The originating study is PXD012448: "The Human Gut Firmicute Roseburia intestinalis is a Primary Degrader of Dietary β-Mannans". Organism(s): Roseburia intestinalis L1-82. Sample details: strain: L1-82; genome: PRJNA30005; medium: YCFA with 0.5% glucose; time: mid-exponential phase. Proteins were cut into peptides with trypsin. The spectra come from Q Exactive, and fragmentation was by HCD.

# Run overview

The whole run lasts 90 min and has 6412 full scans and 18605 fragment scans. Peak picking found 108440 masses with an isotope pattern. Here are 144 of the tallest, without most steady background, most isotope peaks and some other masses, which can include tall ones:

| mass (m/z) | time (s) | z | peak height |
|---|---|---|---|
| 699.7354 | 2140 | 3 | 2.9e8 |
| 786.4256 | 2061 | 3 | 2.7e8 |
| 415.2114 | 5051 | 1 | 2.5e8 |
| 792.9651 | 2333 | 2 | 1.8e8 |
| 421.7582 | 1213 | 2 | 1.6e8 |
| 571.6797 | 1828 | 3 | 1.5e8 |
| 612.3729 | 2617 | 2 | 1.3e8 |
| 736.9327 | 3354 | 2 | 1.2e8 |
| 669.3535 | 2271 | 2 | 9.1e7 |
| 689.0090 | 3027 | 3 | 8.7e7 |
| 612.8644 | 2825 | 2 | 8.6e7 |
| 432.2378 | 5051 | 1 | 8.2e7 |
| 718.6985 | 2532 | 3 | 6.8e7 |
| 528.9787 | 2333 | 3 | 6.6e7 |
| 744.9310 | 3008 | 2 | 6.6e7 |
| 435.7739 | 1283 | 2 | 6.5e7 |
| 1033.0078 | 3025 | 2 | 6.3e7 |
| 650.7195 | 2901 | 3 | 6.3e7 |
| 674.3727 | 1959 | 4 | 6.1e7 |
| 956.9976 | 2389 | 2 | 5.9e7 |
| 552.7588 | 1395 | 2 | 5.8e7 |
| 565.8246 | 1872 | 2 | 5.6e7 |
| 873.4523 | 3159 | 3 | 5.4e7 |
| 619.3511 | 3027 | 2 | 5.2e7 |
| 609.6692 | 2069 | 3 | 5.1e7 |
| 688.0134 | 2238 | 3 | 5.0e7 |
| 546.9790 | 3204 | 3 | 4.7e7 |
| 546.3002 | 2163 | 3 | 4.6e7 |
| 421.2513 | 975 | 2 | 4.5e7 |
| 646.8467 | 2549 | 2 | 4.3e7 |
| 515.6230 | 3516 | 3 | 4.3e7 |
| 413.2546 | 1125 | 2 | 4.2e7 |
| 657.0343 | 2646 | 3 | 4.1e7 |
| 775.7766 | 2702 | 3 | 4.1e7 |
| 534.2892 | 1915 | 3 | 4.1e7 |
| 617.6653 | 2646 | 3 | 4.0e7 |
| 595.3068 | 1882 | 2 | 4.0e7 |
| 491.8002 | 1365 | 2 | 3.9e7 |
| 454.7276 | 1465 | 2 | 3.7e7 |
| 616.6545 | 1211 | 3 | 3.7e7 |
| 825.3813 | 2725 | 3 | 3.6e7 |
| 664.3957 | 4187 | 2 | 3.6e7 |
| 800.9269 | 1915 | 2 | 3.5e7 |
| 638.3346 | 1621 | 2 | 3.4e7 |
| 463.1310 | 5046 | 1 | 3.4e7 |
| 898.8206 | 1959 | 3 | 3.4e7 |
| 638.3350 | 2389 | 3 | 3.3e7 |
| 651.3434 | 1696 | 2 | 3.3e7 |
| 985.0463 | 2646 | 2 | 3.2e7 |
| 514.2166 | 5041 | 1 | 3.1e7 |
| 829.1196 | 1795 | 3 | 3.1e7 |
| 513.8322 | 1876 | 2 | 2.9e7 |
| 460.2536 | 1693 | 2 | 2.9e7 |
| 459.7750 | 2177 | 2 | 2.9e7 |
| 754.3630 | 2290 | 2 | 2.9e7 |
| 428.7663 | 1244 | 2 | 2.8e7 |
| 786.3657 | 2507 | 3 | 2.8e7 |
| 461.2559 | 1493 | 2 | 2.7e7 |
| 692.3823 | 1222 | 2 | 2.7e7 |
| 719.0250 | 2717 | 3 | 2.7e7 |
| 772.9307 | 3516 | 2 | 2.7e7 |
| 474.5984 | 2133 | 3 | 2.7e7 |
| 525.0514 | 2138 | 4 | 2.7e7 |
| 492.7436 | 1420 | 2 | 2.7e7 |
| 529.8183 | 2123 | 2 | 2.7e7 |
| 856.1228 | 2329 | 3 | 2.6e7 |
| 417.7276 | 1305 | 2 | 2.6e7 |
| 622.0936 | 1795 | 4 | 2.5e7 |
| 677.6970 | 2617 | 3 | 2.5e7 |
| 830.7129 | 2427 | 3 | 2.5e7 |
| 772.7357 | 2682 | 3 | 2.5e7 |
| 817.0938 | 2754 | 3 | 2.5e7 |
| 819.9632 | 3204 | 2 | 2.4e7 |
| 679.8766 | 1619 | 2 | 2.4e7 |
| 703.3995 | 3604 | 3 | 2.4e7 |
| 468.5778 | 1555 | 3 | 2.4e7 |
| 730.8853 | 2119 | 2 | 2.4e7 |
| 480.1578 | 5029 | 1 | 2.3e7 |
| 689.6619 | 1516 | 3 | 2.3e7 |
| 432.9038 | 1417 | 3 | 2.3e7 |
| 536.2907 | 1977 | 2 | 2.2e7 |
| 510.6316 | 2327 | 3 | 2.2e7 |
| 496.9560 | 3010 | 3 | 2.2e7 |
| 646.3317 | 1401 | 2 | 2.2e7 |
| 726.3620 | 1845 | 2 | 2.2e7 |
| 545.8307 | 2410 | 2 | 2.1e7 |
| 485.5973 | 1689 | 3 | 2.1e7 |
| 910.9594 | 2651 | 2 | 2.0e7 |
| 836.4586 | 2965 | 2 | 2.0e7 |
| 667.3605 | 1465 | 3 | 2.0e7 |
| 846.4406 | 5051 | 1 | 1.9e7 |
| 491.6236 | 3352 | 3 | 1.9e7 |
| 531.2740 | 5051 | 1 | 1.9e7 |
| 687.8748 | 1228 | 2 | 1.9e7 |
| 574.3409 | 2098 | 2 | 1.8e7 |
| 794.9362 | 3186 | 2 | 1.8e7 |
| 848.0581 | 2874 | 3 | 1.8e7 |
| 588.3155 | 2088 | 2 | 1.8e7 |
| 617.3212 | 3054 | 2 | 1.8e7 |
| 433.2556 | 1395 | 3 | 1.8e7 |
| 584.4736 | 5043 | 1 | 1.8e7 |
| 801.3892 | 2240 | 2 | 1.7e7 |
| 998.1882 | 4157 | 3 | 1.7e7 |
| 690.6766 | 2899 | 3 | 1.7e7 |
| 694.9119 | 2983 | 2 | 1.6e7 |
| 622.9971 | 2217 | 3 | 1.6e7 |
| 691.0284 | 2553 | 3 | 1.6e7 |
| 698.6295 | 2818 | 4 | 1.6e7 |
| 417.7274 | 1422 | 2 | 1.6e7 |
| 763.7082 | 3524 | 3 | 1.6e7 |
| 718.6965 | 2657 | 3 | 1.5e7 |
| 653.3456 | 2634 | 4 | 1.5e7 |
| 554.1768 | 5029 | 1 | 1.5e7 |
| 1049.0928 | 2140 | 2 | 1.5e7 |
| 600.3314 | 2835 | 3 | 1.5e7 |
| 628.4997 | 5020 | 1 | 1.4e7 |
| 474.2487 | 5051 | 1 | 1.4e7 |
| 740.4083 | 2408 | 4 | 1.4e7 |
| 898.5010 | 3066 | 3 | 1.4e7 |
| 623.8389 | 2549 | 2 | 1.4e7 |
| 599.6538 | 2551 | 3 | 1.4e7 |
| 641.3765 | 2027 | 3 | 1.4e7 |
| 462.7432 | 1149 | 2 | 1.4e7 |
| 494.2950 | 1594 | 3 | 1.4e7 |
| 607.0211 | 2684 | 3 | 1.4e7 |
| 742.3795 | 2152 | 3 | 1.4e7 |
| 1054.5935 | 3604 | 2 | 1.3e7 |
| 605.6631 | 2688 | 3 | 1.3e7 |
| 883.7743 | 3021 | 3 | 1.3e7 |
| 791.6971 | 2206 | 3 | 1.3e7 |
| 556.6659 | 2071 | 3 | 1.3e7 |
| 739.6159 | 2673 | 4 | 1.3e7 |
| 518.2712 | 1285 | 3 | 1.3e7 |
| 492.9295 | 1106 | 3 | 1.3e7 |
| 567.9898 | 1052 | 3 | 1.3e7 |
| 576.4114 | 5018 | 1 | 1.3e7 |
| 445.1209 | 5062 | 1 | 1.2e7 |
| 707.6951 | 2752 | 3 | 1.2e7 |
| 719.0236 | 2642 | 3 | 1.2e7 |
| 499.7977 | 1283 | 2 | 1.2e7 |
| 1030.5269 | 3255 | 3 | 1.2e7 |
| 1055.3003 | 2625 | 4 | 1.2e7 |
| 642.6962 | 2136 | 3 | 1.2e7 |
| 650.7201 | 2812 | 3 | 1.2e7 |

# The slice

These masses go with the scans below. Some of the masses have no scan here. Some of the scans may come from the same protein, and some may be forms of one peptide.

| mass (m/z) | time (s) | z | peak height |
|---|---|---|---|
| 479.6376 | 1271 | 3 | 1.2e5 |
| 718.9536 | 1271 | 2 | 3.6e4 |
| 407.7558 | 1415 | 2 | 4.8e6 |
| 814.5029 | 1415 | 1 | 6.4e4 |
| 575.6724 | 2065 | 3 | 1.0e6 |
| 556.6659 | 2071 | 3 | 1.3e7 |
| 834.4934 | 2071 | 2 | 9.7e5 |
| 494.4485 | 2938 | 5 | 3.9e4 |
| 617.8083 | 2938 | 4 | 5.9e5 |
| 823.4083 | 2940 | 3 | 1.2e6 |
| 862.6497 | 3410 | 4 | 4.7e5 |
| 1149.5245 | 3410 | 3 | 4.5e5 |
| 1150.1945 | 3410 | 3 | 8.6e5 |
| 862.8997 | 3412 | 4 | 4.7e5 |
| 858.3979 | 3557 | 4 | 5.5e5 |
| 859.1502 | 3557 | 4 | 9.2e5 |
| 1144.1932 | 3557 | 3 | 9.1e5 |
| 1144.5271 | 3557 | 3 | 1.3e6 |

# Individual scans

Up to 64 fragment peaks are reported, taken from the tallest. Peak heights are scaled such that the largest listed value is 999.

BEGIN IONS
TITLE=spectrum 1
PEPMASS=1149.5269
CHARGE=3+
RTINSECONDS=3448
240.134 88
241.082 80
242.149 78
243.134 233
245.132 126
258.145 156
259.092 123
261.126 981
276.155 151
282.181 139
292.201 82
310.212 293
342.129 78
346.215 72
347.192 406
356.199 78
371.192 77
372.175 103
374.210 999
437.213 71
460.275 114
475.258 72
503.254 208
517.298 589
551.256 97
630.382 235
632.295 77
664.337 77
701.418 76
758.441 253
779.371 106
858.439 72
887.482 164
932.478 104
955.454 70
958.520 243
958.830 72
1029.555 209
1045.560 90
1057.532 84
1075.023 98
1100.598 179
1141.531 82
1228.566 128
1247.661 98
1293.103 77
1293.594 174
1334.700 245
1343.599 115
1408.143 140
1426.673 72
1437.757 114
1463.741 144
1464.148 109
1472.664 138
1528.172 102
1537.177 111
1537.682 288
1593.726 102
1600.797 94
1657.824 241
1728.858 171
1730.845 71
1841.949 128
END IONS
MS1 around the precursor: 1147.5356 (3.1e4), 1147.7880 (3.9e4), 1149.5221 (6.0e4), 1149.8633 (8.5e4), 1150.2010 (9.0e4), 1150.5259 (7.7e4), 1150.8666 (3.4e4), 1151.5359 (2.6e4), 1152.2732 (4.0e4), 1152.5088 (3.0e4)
Peptide: M(+15.99)LLEEETEC(+57.02)FC(+57.02)FLAGHESFAAAEGAIGIAEK (prob. 99%)
Source protein: GGGtGRT protein (RIL182_01792, C7GFG3)
Fragment assignments:
276.155  y2
347.192  y3
460.275  y4
517.298  y5
630.382  y6
701.418  y7
758.441  y8
887.482  y9
958.520  y10
1029.555  y11
1100.598  y12
1247.661  y13
1334.700  y14
1463.741  y15
1600.797  y16
1657.824  y17
1728.858  y18
1841.949  y19
1075.023  y21++
1228.566  y23++
1293.103  y24++
1408.143  y26++
1472.664  y27++
1537.177  y28++
1593.726  y29++
261.126  b2
374.210  b3
503.254  b4
632.295  b5
258.145  y2-H2O
1464.148  y27-NH3++
1528.172  y28-H2O++
310.212  b3-CH4SO
356.199  b3-H2O
346.215  a3
475.258  a4
241.082  internal EE-H2O
242.149  internal LAG
243.134  internal LE
259.092  internal EE
371.192  internal EGAI
372.175  internal LEE
1293.594  y24++ isotope
1537.682  y28++ isotope

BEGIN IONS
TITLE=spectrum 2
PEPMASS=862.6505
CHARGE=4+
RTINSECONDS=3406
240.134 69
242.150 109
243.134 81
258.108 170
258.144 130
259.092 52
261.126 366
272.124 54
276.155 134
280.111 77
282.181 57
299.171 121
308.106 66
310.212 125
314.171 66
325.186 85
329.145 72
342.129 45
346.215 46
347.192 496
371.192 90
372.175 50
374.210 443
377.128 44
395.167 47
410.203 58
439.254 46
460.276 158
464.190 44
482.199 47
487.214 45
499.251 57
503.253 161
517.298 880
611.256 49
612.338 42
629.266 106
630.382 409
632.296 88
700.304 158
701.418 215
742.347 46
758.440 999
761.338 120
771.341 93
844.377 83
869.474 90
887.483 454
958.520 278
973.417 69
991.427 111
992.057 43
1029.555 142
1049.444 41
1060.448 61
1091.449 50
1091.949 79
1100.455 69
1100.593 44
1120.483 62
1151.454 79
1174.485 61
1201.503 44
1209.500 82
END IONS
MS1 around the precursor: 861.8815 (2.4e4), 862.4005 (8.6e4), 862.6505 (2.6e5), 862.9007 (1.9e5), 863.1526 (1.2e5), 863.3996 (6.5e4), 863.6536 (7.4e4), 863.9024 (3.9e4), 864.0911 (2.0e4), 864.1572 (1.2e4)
Peptide: M(+15.99)LLEEETEC(+57.02)FC(+57.02)FLAGHESFAAAEGAIGIAEK picked at isotope +1 (prob. 99%)
Source protein: GGGtGRT protein (RIL182_01792, C7GFG3)
Fragment assignments:
276.155  y2
347.192  y3
460.276  y4
517.298  y5
630.382  y6
701.418  y7
758.440  y8
887.483  y9
958.520  y10
1029.555  y11
1100.593  y12
261.126  b2
374.210  b3
503.253  b4
632.296  b5
761.338  b6
991.427  b8
1151.454  b9
1100.455  b18++
1209.500  b20++
258.144  y2-H2O
869.474  y9-H2O
310.212  b3-CH4SO
439.254  b4-CH4SO
844.377  b7-H2O
973.417  b8-H2O
1091.449  b18-H2O++
346.215  a3
242.150  internal LAG
243.134  internal LE
258.108  internal AEG
259.092  internal EE
272.124  internal AAE
280.111  internal C(+57.02)F-CO
299.171  internal GAIG
308.106  internal C(+57.02)F
314.171  internal IAE
329.145  internal AAEG
371.192  internal EGAI
372.175  internal LEE
395.167  internal AGHE
1091.949  b18-H2O++ isotope

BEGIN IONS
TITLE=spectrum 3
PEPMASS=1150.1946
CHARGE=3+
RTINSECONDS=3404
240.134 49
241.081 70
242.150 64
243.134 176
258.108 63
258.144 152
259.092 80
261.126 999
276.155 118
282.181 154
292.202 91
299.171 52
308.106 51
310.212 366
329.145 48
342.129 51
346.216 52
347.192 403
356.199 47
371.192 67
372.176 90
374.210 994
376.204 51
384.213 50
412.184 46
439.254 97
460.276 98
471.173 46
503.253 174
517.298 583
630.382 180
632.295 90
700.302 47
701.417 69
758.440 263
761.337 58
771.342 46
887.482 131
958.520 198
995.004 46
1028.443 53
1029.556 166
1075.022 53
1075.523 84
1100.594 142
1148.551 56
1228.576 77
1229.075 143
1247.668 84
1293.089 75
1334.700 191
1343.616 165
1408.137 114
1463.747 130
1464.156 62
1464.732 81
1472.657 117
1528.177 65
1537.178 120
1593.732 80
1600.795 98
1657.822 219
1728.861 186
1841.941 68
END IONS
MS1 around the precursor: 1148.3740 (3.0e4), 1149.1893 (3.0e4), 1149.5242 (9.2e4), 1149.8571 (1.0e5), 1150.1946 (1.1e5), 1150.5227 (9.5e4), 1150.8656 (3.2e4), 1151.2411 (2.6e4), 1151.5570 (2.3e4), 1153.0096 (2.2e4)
Peptide: M(+15.99)LLEEETEC(+57.02)FC(+57.02)FLAGHESFAAAEGAIGIAEK picked at isotope +2 (prob. 99%)
Source protein: GGGtGRT protein (RIL182_01792, C7GFG3)
Fragment assignments:
276.155  y2
347.192  y3
460.276  y4
517.298  y5
630.382  y6
701.417  y7
758.440  y8
887.482  y9
958.520  y10
1029.556  y11
1100.594  y12
1247.668  y13
1334.700  y14
1463.747  y15
1600.795  y16
1657.822  y17
1728.861  y18
1841.941  y19
995.004  y20++
1075.022  y21++
1148.551  y22++
1228.576  y23++
1293.089  y24++
1343.616  y25++
1408.137  y26++
1472.657  y27++
1537.178  y28++
1593.732  y29++
261.126  b2
374.210  b3
503.253  b4
632.295  b5
761.337  b6
258.144  y2-H2O
1464.156  y27-NH3++
1528.177  y28-H2O++
310.212  b3-CH4SO
356.199  b3-H2O
439.254  b4-CH4SO
346.216  a3
241.081  internal EE-H2O
242.150  internal LAG
243.134  internal LE
258.108  internal AEG
259.092  internal EE
299.171  internal GAIG
308.106  internal C(+57.02)F
329.145  internal AAEG
371.192  internal EGAI
372.176  internal LEE
1075.523  y21++ isotope
1229.075  y23++ isotope

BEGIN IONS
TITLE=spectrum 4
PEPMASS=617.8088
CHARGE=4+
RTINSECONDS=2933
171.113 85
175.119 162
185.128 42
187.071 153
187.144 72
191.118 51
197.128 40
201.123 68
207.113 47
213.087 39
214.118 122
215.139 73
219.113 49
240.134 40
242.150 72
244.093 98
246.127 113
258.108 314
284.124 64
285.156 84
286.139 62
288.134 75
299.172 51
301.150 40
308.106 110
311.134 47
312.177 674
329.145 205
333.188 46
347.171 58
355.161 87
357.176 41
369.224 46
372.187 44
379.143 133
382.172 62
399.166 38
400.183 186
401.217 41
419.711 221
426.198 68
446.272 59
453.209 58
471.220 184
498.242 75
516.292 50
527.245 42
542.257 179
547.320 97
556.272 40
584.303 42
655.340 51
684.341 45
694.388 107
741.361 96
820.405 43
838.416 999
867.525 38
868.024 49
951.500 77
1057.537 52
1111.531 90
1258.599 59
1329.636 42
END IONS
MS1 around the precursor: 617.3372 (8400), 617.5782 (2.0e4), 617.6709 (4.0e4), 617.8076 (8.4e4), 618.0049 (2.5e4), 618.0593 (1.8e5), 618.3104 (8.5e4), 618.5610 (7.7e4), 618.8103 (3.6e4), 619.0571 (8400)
Peptide: AADAAAAIGEGLQAFC(+57.02)IPGSVADHR (prob. 99%)
Source protein: GGGtGRT protein (RIL182_01792, C7GFG3)
Fragment assignments:
175.119  y1
312.177  y2
498.242  y4
684.341  y6
741.361  y7
838.416  y8
419.711  y8++
951.500  y9
1111.531  y10
556.272  y10++
1258.599  y11
1329.636  y12
258.108  b3
329.145  b4
400.183  b5
471.220  b6
542.257  b7
655.340  b8
820.405  y8-H2O
311.134  b4-H2O
382.172  b5-H2O
453.209  b6-H2O
301.150  a4
372.187  a5
171.113  internal IG
185.128  internal AI
187.071  internal AD
191.118  internal AF-CO
214.118  internal AAA
219.113  internal AF
242.150  internal LQ
244.093  internal GEG
285.156  internal AAAA
286.139  internal VAD
299.172  internal GLQ
308.106  internal FC(+57.02)
347.171  internal QAF
357.176  internal IGEG
379.143  internal AFC(+57.02)
527.245  internal PGSVAD

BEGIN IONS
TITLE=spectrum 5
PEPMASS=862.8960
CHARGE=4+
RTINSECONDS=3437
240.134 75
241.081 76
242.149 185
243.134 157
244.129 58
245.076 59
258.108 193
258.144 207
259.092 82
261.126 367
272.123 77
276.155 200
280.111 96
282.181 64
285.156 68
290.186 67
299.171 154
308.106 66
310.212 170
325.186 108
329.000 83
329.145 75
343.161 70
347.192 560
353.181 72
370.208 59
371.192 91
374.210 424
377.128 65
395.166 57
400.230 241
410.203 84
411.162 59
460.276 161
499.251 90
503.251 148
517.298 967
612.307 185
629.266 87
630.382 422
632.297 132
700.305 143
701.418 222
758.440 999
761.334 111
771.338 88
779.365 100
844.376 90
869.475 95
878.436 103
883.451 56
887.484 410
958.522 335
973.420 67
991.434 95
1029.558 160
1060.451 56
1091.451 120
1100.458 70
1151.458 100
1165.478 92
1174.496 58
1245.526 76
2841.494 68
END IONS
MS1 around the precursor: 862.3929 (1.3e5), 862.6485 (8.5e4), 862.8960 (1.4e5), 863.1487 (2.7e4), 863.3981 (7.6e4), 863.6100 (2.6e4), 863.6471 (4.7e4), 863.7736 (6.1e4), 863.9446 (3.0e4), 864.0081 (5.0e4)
Peptide: M(+15.99)LLEEETEC(+57.02)FC(+57.02)FLAGHESFAAAEGAIGIAEK picked at isotope +2 (prob. 99%)
Source protein: GGGtGRT protein (RIL182_01792, C7GFG3)
Fragment assignments:
276.155  y2
347.192  y3
460.276  y4
517.298  y5
630.382  y6
701.418  y7
758.440  y8
887.484  y9
958.522  y10
1029.558  y11
261.126  b2
374.210  b3
503.251  b4
632.297  b5
761.334  b6
991.434  b8
1151.458  b9
1100.458  b18++
258.144  y2-H2O
869.475  y9-H2O
310.212  b3-CH4SO
844.376  b7-H2O
973.420  b8-H2O
1091.451  b18-H2O++
241.081  internal EE-H2O
242.149  internal LAG
243.134  internal LE
258.108  internal AEG
259.092  internal EE
272.123  internal AAE
280.111  internal C(+57.02)F-CO
299.171  internal GAIG
308.106  internal C(+57.02)F
329.145  internal AAEG
343.161  internal AAAE
371.192  internal EGAI
395.166  internal AGHE
411.162  internal GHES

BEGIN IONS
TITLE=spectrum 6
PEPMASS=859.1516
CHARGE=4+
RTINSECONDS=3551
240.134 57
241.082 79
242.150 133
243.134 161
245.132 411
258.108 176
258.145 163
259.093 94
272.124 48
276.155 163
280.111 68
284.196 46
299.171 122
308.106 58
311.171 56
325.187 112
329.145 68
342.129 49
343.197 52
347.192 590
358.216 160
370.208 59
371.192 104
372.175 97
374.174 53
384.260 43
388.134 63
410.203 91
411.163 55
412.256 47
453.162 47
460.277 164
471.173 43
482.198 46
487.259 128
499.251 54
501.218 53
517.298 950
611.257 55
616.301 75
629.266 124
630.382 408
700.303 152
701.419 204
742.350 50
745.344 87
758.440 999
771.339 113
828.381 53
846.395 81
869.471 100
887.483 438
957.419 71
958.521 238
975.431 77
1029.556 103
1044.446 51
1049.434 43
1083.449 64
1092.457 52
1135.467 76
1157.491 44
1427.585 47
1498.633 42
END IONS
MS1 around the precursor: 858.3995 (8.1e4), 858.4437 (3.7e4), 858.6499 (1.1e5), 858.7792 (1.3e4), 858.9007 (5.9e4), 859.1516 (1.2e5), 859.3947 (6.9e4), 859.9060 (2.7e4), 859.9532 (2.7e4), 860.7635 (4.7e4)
Peptide: MLLEEETEC(+57.02)FC(+57.02)FLAGHESFAAAEGAIGIAEK picked at isotope +3 (prob. 99%)
Source protein: GGGtGRT protein (RIL182_01792, C7GFG3)
Fragment assignments:
276.155  y2
347.192  y3
460.277  y4
517.298  y5
630.382  y6
701.419  y7
758.440  y8
887.483  y9
958.521  y10
1029.556  y11
245.132  b2
358.216  b3
487.259  b4
616.301  b5
745.344  b6
846.395  b7
975.431  b8
1135.467  b9
1092.457  b18++
258.145  y2-H2O
869.471  y9-H2O
828.381  b7-H2O
957.419  b8-H2O
1083.449  b18-H2O++
241.082  internal EE-H2O
242.150  internal LAG
243.134  internal LE
258.108  internal AEG
259.093  internal EE
272.124  internal AAE
280.111  internal C(+57.02)F-CO
284.196  internal IGI
299.171  internal GAIG
308.106  internal C(+57.02)F
329.145  internal AAEG
371.192  internal EGAI
372.175  internal LEE
388.134  internal EEE
411.163  internal GHES
501.218  internal LEEE

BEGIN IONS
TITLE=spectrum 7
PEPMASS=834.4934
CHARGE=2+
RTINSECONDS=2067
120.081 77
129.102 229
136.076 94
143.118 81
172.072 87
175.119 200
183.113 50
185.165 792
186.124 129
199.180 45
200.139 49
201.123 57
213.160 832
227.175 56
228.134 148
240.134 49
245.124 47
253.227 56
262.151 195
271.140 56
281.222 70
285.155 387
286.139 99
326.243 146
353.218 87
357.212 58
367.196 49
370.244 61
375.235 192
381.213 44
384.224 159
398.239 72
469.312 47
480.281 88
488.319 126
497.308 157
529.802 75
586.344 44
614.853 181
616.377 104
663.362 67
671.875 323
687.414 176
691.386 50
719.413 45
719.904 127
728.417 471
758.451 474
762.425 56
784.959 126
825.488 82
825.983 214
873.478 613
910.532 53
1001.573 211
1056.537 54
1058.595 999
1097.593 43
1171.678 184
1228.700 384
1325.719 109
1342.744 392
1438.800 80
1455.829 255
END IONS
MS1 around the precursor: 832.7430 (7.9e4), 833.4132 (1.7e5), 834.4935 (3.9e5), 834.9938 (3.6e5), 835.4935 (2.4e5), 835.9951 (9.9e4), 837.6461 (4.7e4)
Peptide: VILNGLGKDAAQIISR (prob. 99%)
Source protein: GGGtGRT protein (RIL182_01792, C7GFG3)
Fragment assignments:
175.119  y1
262.151  y2
375.235  y3
488.319  y4
616.377  y5
687.414  y6
758.451  y7
873.478  y8
1001.573  y9
1058.595  y10
529.802  y10++
1171.678  y11
586.344  y11++
1228.700  y12
614.853  y12++
1342.744  y13
671.875  y13++
1455.829  y14
728.417  y14++
784.959  y15++
213.160  b2
326.243  b3
497.308  b5
910.532  b9
245.124  y2-NH3
1325.719  y13-NH3
663.362  y13-NH3++
1438.800  y14-NH3
719.413  y14-H2O++
719.904  y14-NH3++
480.281  b5-NH3
185.165  a2
469.312  a5
825.488  precursor-H2O++
825.983  precursor-NH3++
172.072  internal NG
183.113  internal IS-H2O
186.124  internal GK
199.180  internal IL-CO
200.139  internal LN-CO
201.123  internal IS
227.175  internal IL
228.134  internal LN
271.140  internal AAQ
285.155  internal LNG
384.224  internal AAQI
398.239  internal ILNG

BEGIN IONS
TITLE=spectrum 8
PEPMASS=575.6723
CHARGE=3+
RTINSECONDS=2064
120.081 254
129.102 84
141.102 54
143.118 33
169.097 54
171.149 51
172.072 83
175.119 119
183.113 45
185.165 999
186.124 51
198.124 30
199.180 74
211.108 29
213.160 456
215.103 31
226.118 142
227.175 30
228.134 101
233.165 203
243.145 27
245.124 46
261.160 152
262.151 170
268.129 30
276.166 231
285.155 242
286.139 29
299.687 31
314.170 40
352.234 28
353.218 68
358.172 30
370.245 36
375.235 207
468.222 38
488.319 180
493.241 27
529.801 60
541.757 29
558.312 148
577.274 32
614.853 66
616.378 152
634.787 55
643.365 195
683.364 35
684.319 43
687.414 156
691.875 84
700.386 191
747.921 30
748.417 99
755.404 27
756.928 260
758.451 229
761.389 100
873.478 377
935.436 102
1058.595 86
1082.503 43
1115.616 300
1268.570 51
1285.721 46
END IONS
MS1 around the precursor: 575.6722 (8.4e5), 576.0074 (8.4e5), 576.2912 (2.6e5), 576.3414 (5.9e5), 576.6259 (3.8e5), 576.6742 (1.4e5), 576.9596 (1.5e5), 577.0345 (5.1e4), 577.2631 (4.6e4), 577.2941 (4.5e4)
Against scan 7, the neutral mass is about 57.02 Da heavier. Shared peaks include that scan's y1, y2, y3, y4, y5, y6, y7 and y8. Shifted by that mass, divided by the ion's charge: scan 7's y9 to 1058.595, y10 to 1115.616, y10++ to 558.312, y11++ to 614.853, y12 to 1285.721.
Peptide: VILNGLGK(+57.02)DAAQIISR (prob. 90%)
Source protein: GGGtGRT protein (RIL182_01792, C7GFG3)
Fragment assignments:
175.119  y1
262.151  y2
375.235  y3
488.319  y4
616.378  y5
687.414  y6
758.451  y7
873.478  y8
1058.595  y9
529.801  y9++
1115.616  y10
558.312  y10++
614.853  y11++
1285.721  y12
643.365  y12++
700.386  y13++
756.928  y14++
213.160  b2
245.124  y2-NH3
299.687  y5-H2O++
691.875  y13-NH3++
747.921  y14-H2O++
748.417  y14-NH3++
185.165  a2
172.072  internal NG
199.180  internal IL-CO
227.175  internal IL
228.134  internal LN
243.145  internal GK(+57.02)
285.155  internal LNG
358.172  internal GK(+57.02)D

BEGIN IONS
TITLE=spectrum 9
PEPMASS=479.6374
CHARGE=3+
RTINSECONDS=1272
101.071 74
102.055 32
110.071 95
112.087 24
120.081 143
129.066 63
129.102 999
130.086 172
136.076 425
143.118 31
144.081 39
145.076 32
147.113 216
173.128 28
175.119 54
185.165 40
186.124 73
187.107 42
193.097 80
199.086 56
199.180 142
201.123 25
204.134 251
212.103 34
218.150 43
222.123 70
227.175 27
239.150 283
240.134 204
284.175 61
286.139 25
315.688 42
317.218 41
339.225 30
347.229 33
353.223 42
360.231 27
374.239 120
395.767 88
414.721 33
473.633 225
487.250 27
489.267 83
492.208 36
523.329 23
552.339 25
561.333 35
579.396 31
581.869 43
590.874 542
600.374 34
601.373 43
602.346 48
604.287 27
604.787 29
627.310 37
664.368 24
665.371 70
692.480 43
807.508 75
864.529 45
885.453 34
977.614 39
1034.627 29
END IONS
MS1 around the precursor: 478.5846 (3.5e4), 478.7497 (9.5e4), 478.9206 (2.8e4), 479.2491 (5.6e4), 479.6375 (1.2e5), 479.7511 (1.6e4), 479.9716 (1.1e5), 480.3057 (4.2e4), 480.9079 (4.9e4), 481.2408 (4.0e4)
Peptide: QKPLRVILN(+0.98)GLGK (prob. 99%)
Source protein: GGGtGRT protein (RIL182_01792, C7GFG3)
Fragment assignments:
147.113  y1
204.134  y2
317.218  y3
374.239  y4
489.267  y5
602.346  y6
590.874  y11++
129.102  y1-H2O
130.086  y1-NH3
186.124  y2-H2O
187.107  y2-NH3
239.150  b2-H2O
240.134  b2-NH3
120.081  b2-H2O++
353.223  b6-NH3++
523.329  b9-H2O++
101.071  a1
473.633  precursor-H2O+++
199.180  internal IL-CO
227.175  internal IL
286.139  internal LN(+0.98)G
579.396  internal PLRVI
692.480  internal PLRVIL
112.087  immonium R-NH3

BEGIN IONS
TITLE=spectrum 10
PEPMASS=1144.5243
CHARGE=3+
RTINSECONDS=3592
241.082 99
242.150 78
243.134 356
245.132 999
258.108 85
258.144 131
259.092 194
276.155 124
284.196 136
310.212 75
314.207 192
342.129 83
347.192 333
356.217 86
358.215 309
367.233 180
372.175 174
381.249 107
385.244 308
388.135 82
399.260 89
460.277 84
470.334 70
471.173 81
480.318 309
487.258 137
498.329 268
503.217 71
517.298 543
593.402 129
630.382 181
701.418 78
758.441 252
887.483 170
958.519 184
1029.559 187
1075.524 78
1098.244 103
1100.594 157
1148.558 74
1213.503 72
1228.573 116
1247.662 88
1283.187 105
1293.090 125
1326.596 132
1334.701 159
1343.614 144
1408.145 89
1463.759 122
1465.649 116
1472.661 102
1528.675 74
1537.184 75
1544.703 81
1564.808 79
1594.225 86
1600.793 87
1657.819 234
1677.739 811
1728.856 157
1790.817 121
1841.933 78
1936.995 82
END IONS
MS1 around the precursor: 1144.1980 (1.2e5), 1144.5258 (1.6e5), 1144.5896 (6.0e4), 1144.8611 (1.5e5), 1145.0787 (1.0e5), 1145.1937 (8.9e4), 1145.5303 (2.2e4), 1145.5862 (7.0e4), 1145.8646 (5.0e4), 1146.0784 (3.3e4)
Peptide: MLLEEETEC(+57.02)FC(+57.02)FLAGHESFAAAEGAIGIAEK picked at isotope +1 (prob. 99%)
Source protein: GGGtGRT protein (RIL182_01792, C7GFG3)
Fragment assignments:
276.155  y2
347.192  y3
460.277  y4
517.298  y5
630.382  y6
701.418  y7
758.441  y8
887.483  y9
958.519  y10
1029.559  y11
1100.594  y12
1247.662  y13
1334.701  y14
1600.793  y16
1657.819  y17
1728.856  y18
1841.933  y19
1148.558  y22++
1228.573  y23++
1293.090  y24++
1343.614  y25++
1408.145  y26++
1472.661  y27++
1537.184  y28++
245.132  b2
358.215  b3
487.258  b4
258.144  y2-H2O
1528.675  y28-NH3++
241.082  internal EE-H2O
242.150  internal LAG
243.134  internal LE
258.108  internal AEG
259.092  internal EE
284.196  internal IGI
356.217  internal LLE
372.175  internal LEE
388.135  internal EEE

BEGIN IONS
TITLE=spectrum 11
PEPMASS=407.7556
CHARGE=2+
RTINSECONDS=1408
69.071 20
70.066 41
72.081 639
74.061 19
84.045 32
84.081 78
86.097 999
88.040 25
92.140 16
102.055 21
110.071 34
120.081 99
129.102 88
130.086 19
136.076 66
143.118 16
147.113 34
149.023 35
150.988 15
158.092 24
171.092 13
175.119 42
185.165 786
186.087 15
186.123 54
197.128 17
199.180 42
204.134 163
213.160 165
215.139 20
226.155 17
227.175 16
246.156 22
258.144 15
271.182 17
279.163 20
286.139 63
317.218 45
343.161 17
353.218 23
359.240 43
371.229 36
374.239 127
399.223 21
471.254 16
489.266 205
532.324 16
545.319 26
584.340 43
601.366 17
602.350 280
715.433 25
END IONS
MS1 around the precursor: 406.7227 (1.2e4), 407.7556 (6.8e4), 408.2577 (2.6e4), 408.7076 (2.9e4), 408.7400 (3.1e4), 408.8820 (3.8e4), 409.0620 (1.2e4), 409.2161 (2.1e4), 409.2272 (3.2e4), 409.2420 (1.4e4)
Compared with scan 9, the neutral mass is about 622.39 Da lighter. The peaks in common include scan 9's y1, y2, y3, y4, y5 and y6.
Peptide: VILN(+0.98)GLGK (prob. 99%)
Source protein: GGGtGRT protein (RIL182_01792, C7GFG3)
Fragment assignments:
147.113  y1
204.134  y2
317.218  y3
374.239  y4
489.266  y5
602.350  y6
715.433  y7
213.160  b2
129.102  y1-H2O
130.086  y1-NH3
186.123  y2-H2O
185.165  a2
199.180  internal IL-CO
227.175  internal IL
286.139  internal LN(+0.98)G
343.161  internal N(+0.98)GLG
399.223  internal ILN(+0.98)G
72.081  immonium V
84.081  immonium K-NH3
86.097  immonium L/I

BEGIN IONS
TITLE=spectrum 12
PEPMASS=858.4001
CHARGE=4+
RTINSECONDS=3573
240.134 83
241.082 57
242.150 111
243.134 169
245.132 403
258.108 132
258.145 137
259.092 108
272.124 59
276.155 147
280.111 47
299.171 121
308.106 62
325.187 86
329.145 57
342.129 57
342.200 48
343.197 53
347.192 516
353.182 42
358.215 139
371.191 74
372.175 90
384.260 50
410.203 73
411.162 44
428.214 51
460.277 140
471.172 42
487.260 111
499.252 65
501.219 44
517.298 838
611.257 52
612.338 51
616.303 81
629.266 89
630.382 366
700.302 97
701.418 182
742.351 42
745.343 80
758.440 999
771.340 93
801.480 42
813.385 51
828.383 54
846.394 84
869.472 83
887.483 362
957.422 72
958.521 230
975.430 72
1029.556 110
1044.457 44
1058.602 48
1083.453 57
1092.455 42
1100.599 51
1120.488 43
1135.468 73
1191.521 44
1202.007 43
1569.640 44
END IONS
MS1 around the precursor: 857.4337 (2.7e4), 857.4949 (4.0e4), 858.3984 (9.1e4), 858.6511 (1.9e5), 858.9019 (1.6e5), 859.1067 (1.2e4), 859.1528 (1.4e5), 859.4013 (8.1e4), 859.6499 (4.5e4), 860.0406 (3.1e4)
Against scan 1, the neutral mass is about 15.99 Da lighter. Recurring here: that scan's y5, y6, y7, y8, y9, y10, y11 and y12. Shifted by that mass: that scan's b2 to 245.132, b3 to 358.215, b4 to 487.260, b5 to 616.303.
Peptide: MLLEEETEC(+57.02)FC(+57.02)FLAGHESFAAAEGAIGIAEK (prob. 99%)
Source protein: GGGtGRT protein (RIL182_01792, C7GFG3)
Fragment assignments:
276.155  y2
347.192  y3
460.277  y4
517.298  y5
630.382  y6
701.418  y7
758.440  y8
887.483  y9
958.521  y10
1029.556  y11
1100.599  y12
245.132  b2
358.215  b3
487.260  b4
616.303  b5
745.343  b6
846.394  b7
975.430  b8
1135.468  b9
1092.455  b18++
258.145  y2-H2O
869.472  y9-H2O
828.383  b7-H2O
957.422  b8-H2O
1083.453  b18-H2O++
241.082  internal EE-H2O
242.150  internal LAG
243.134  internal LE
258.108  internal AEG
259.092  internal EE
272.124  internal AAE
280.111  internal C(+57.02)F-CO
299.171  internal GAIG
308.106  internal C(+57.02)F
329.145  internal AAEG
371.191  internal EGAI
372.175  internal LEE
411.162  internal GHES
501.219  internal LEEE

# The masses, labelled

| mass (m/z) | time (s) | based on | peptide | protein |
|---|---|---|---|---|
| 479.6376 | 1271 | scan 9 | QKPLRVILN(+0.98)GLGK | GGGtGRT protein (C7GFG3) |
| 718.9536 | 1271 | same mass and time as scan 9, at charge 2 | QKPLRVILN(+0.98)GLGK | GGGtGRT protein (C7GFG3) |
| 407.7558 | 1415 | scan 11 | VILN(+0.98)GLGK | GGGtGRT protein (C7GFG3) |
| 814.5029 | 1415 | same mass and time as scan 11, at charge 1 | VILN(+0.98)GLGK | GGGtGRT protein (C7GFG3) |
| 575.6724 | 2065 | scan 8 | VILNGLGK(+57.02)DAAQIISR | GGGtGRT protein (C7GFG3) |
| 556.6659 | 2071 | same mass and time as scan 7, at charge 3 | VILNGLGKDAAQIISR | GGGtGRT protein (C7GFG3) |
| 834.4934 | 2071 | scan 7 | VILNGLGKDAAQIISR | GGGtGRT protein (C7GFG3) |
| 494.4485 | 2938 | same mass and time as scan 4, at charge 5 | AADAAAAIGEGLQAFC(+57.02)IPGSVADHR | GGGtGRT protein (C7GFG3) |
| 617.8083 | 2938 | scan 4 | AADAAAAIGEGLQAFC(+57.02)IPGSVADHR | GGGtGRT protein (C7GFG3) |
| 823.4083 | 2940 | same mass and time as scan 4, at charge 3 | AADAAAAIGEGLQAFC(+57.02)IPGSVADHR | GGGtGRT protein (C7GFG3) |
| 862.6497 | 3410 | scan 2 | M(+15.99)LLEEETEC(+57.02)FC(+57.02)FLAGHESFAAAEGAIGIAEK picked at isotope +1 | GGGtGRT protein (C7GFG3) |
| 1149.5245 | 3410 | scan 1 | M(+15.99)LLEEETEC(+57.02)FC(+57.02)FLAGHESFAAAEGAIGIAEK | GGGtGRT protein (C7GFG3) |
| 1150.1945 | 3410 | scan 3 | M(+15.99)LLEEETEC(+57.02)FC(+57.02)FLAGHESFAAAEGAIGIAEK picked at isotope +2 | GGGtGRT protein (C7GFG3) |
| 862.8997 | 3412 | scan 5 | M(+15.99)LLEEETEC(+57.02)FC(+57.02)FLAGHESFAAAEGAIGIAEK picked at isotope +2 | GGGtGRT protein (C7GFG3) |
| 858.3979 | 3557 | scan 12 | MLLEEETEC(+57.02)FC(+57.02)FLAGHESFAAAEGAIGIAEK | GGGtGRT protein (C7GFG3) |
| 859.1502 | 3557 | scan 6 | MLLEEETEC(+57.02)FC(+57.02)FLAGHESFAAAEGAIGIAEK picked at isotope +3 | GGGtGRT protein (C7GFG3) |
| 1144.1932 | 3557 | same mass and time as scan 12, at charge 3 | MLLEEETEC(+57.02)FC(+57.02)FLAGHESFAAAEGAIGIAEK | GGGtGRT protein (C7GFG3) |
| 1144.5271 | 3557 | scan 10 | MLLEEETEC(+57.02)FC(+57.02)FLAGHESFAAAEGAIGIAEK picked at isotope +1 | GGGtGRT protein (C7GFG3) |

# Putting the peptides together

- Scans 1, 2, 3, 4, 5, 6, 7, 8, 9, 10, 11 and 12: 5 peptides of GGGtGRT protein (RIL182_01792, C7GFG3). These scans cover residues 74-98, 110-140 and 146-166 of its 336 residues.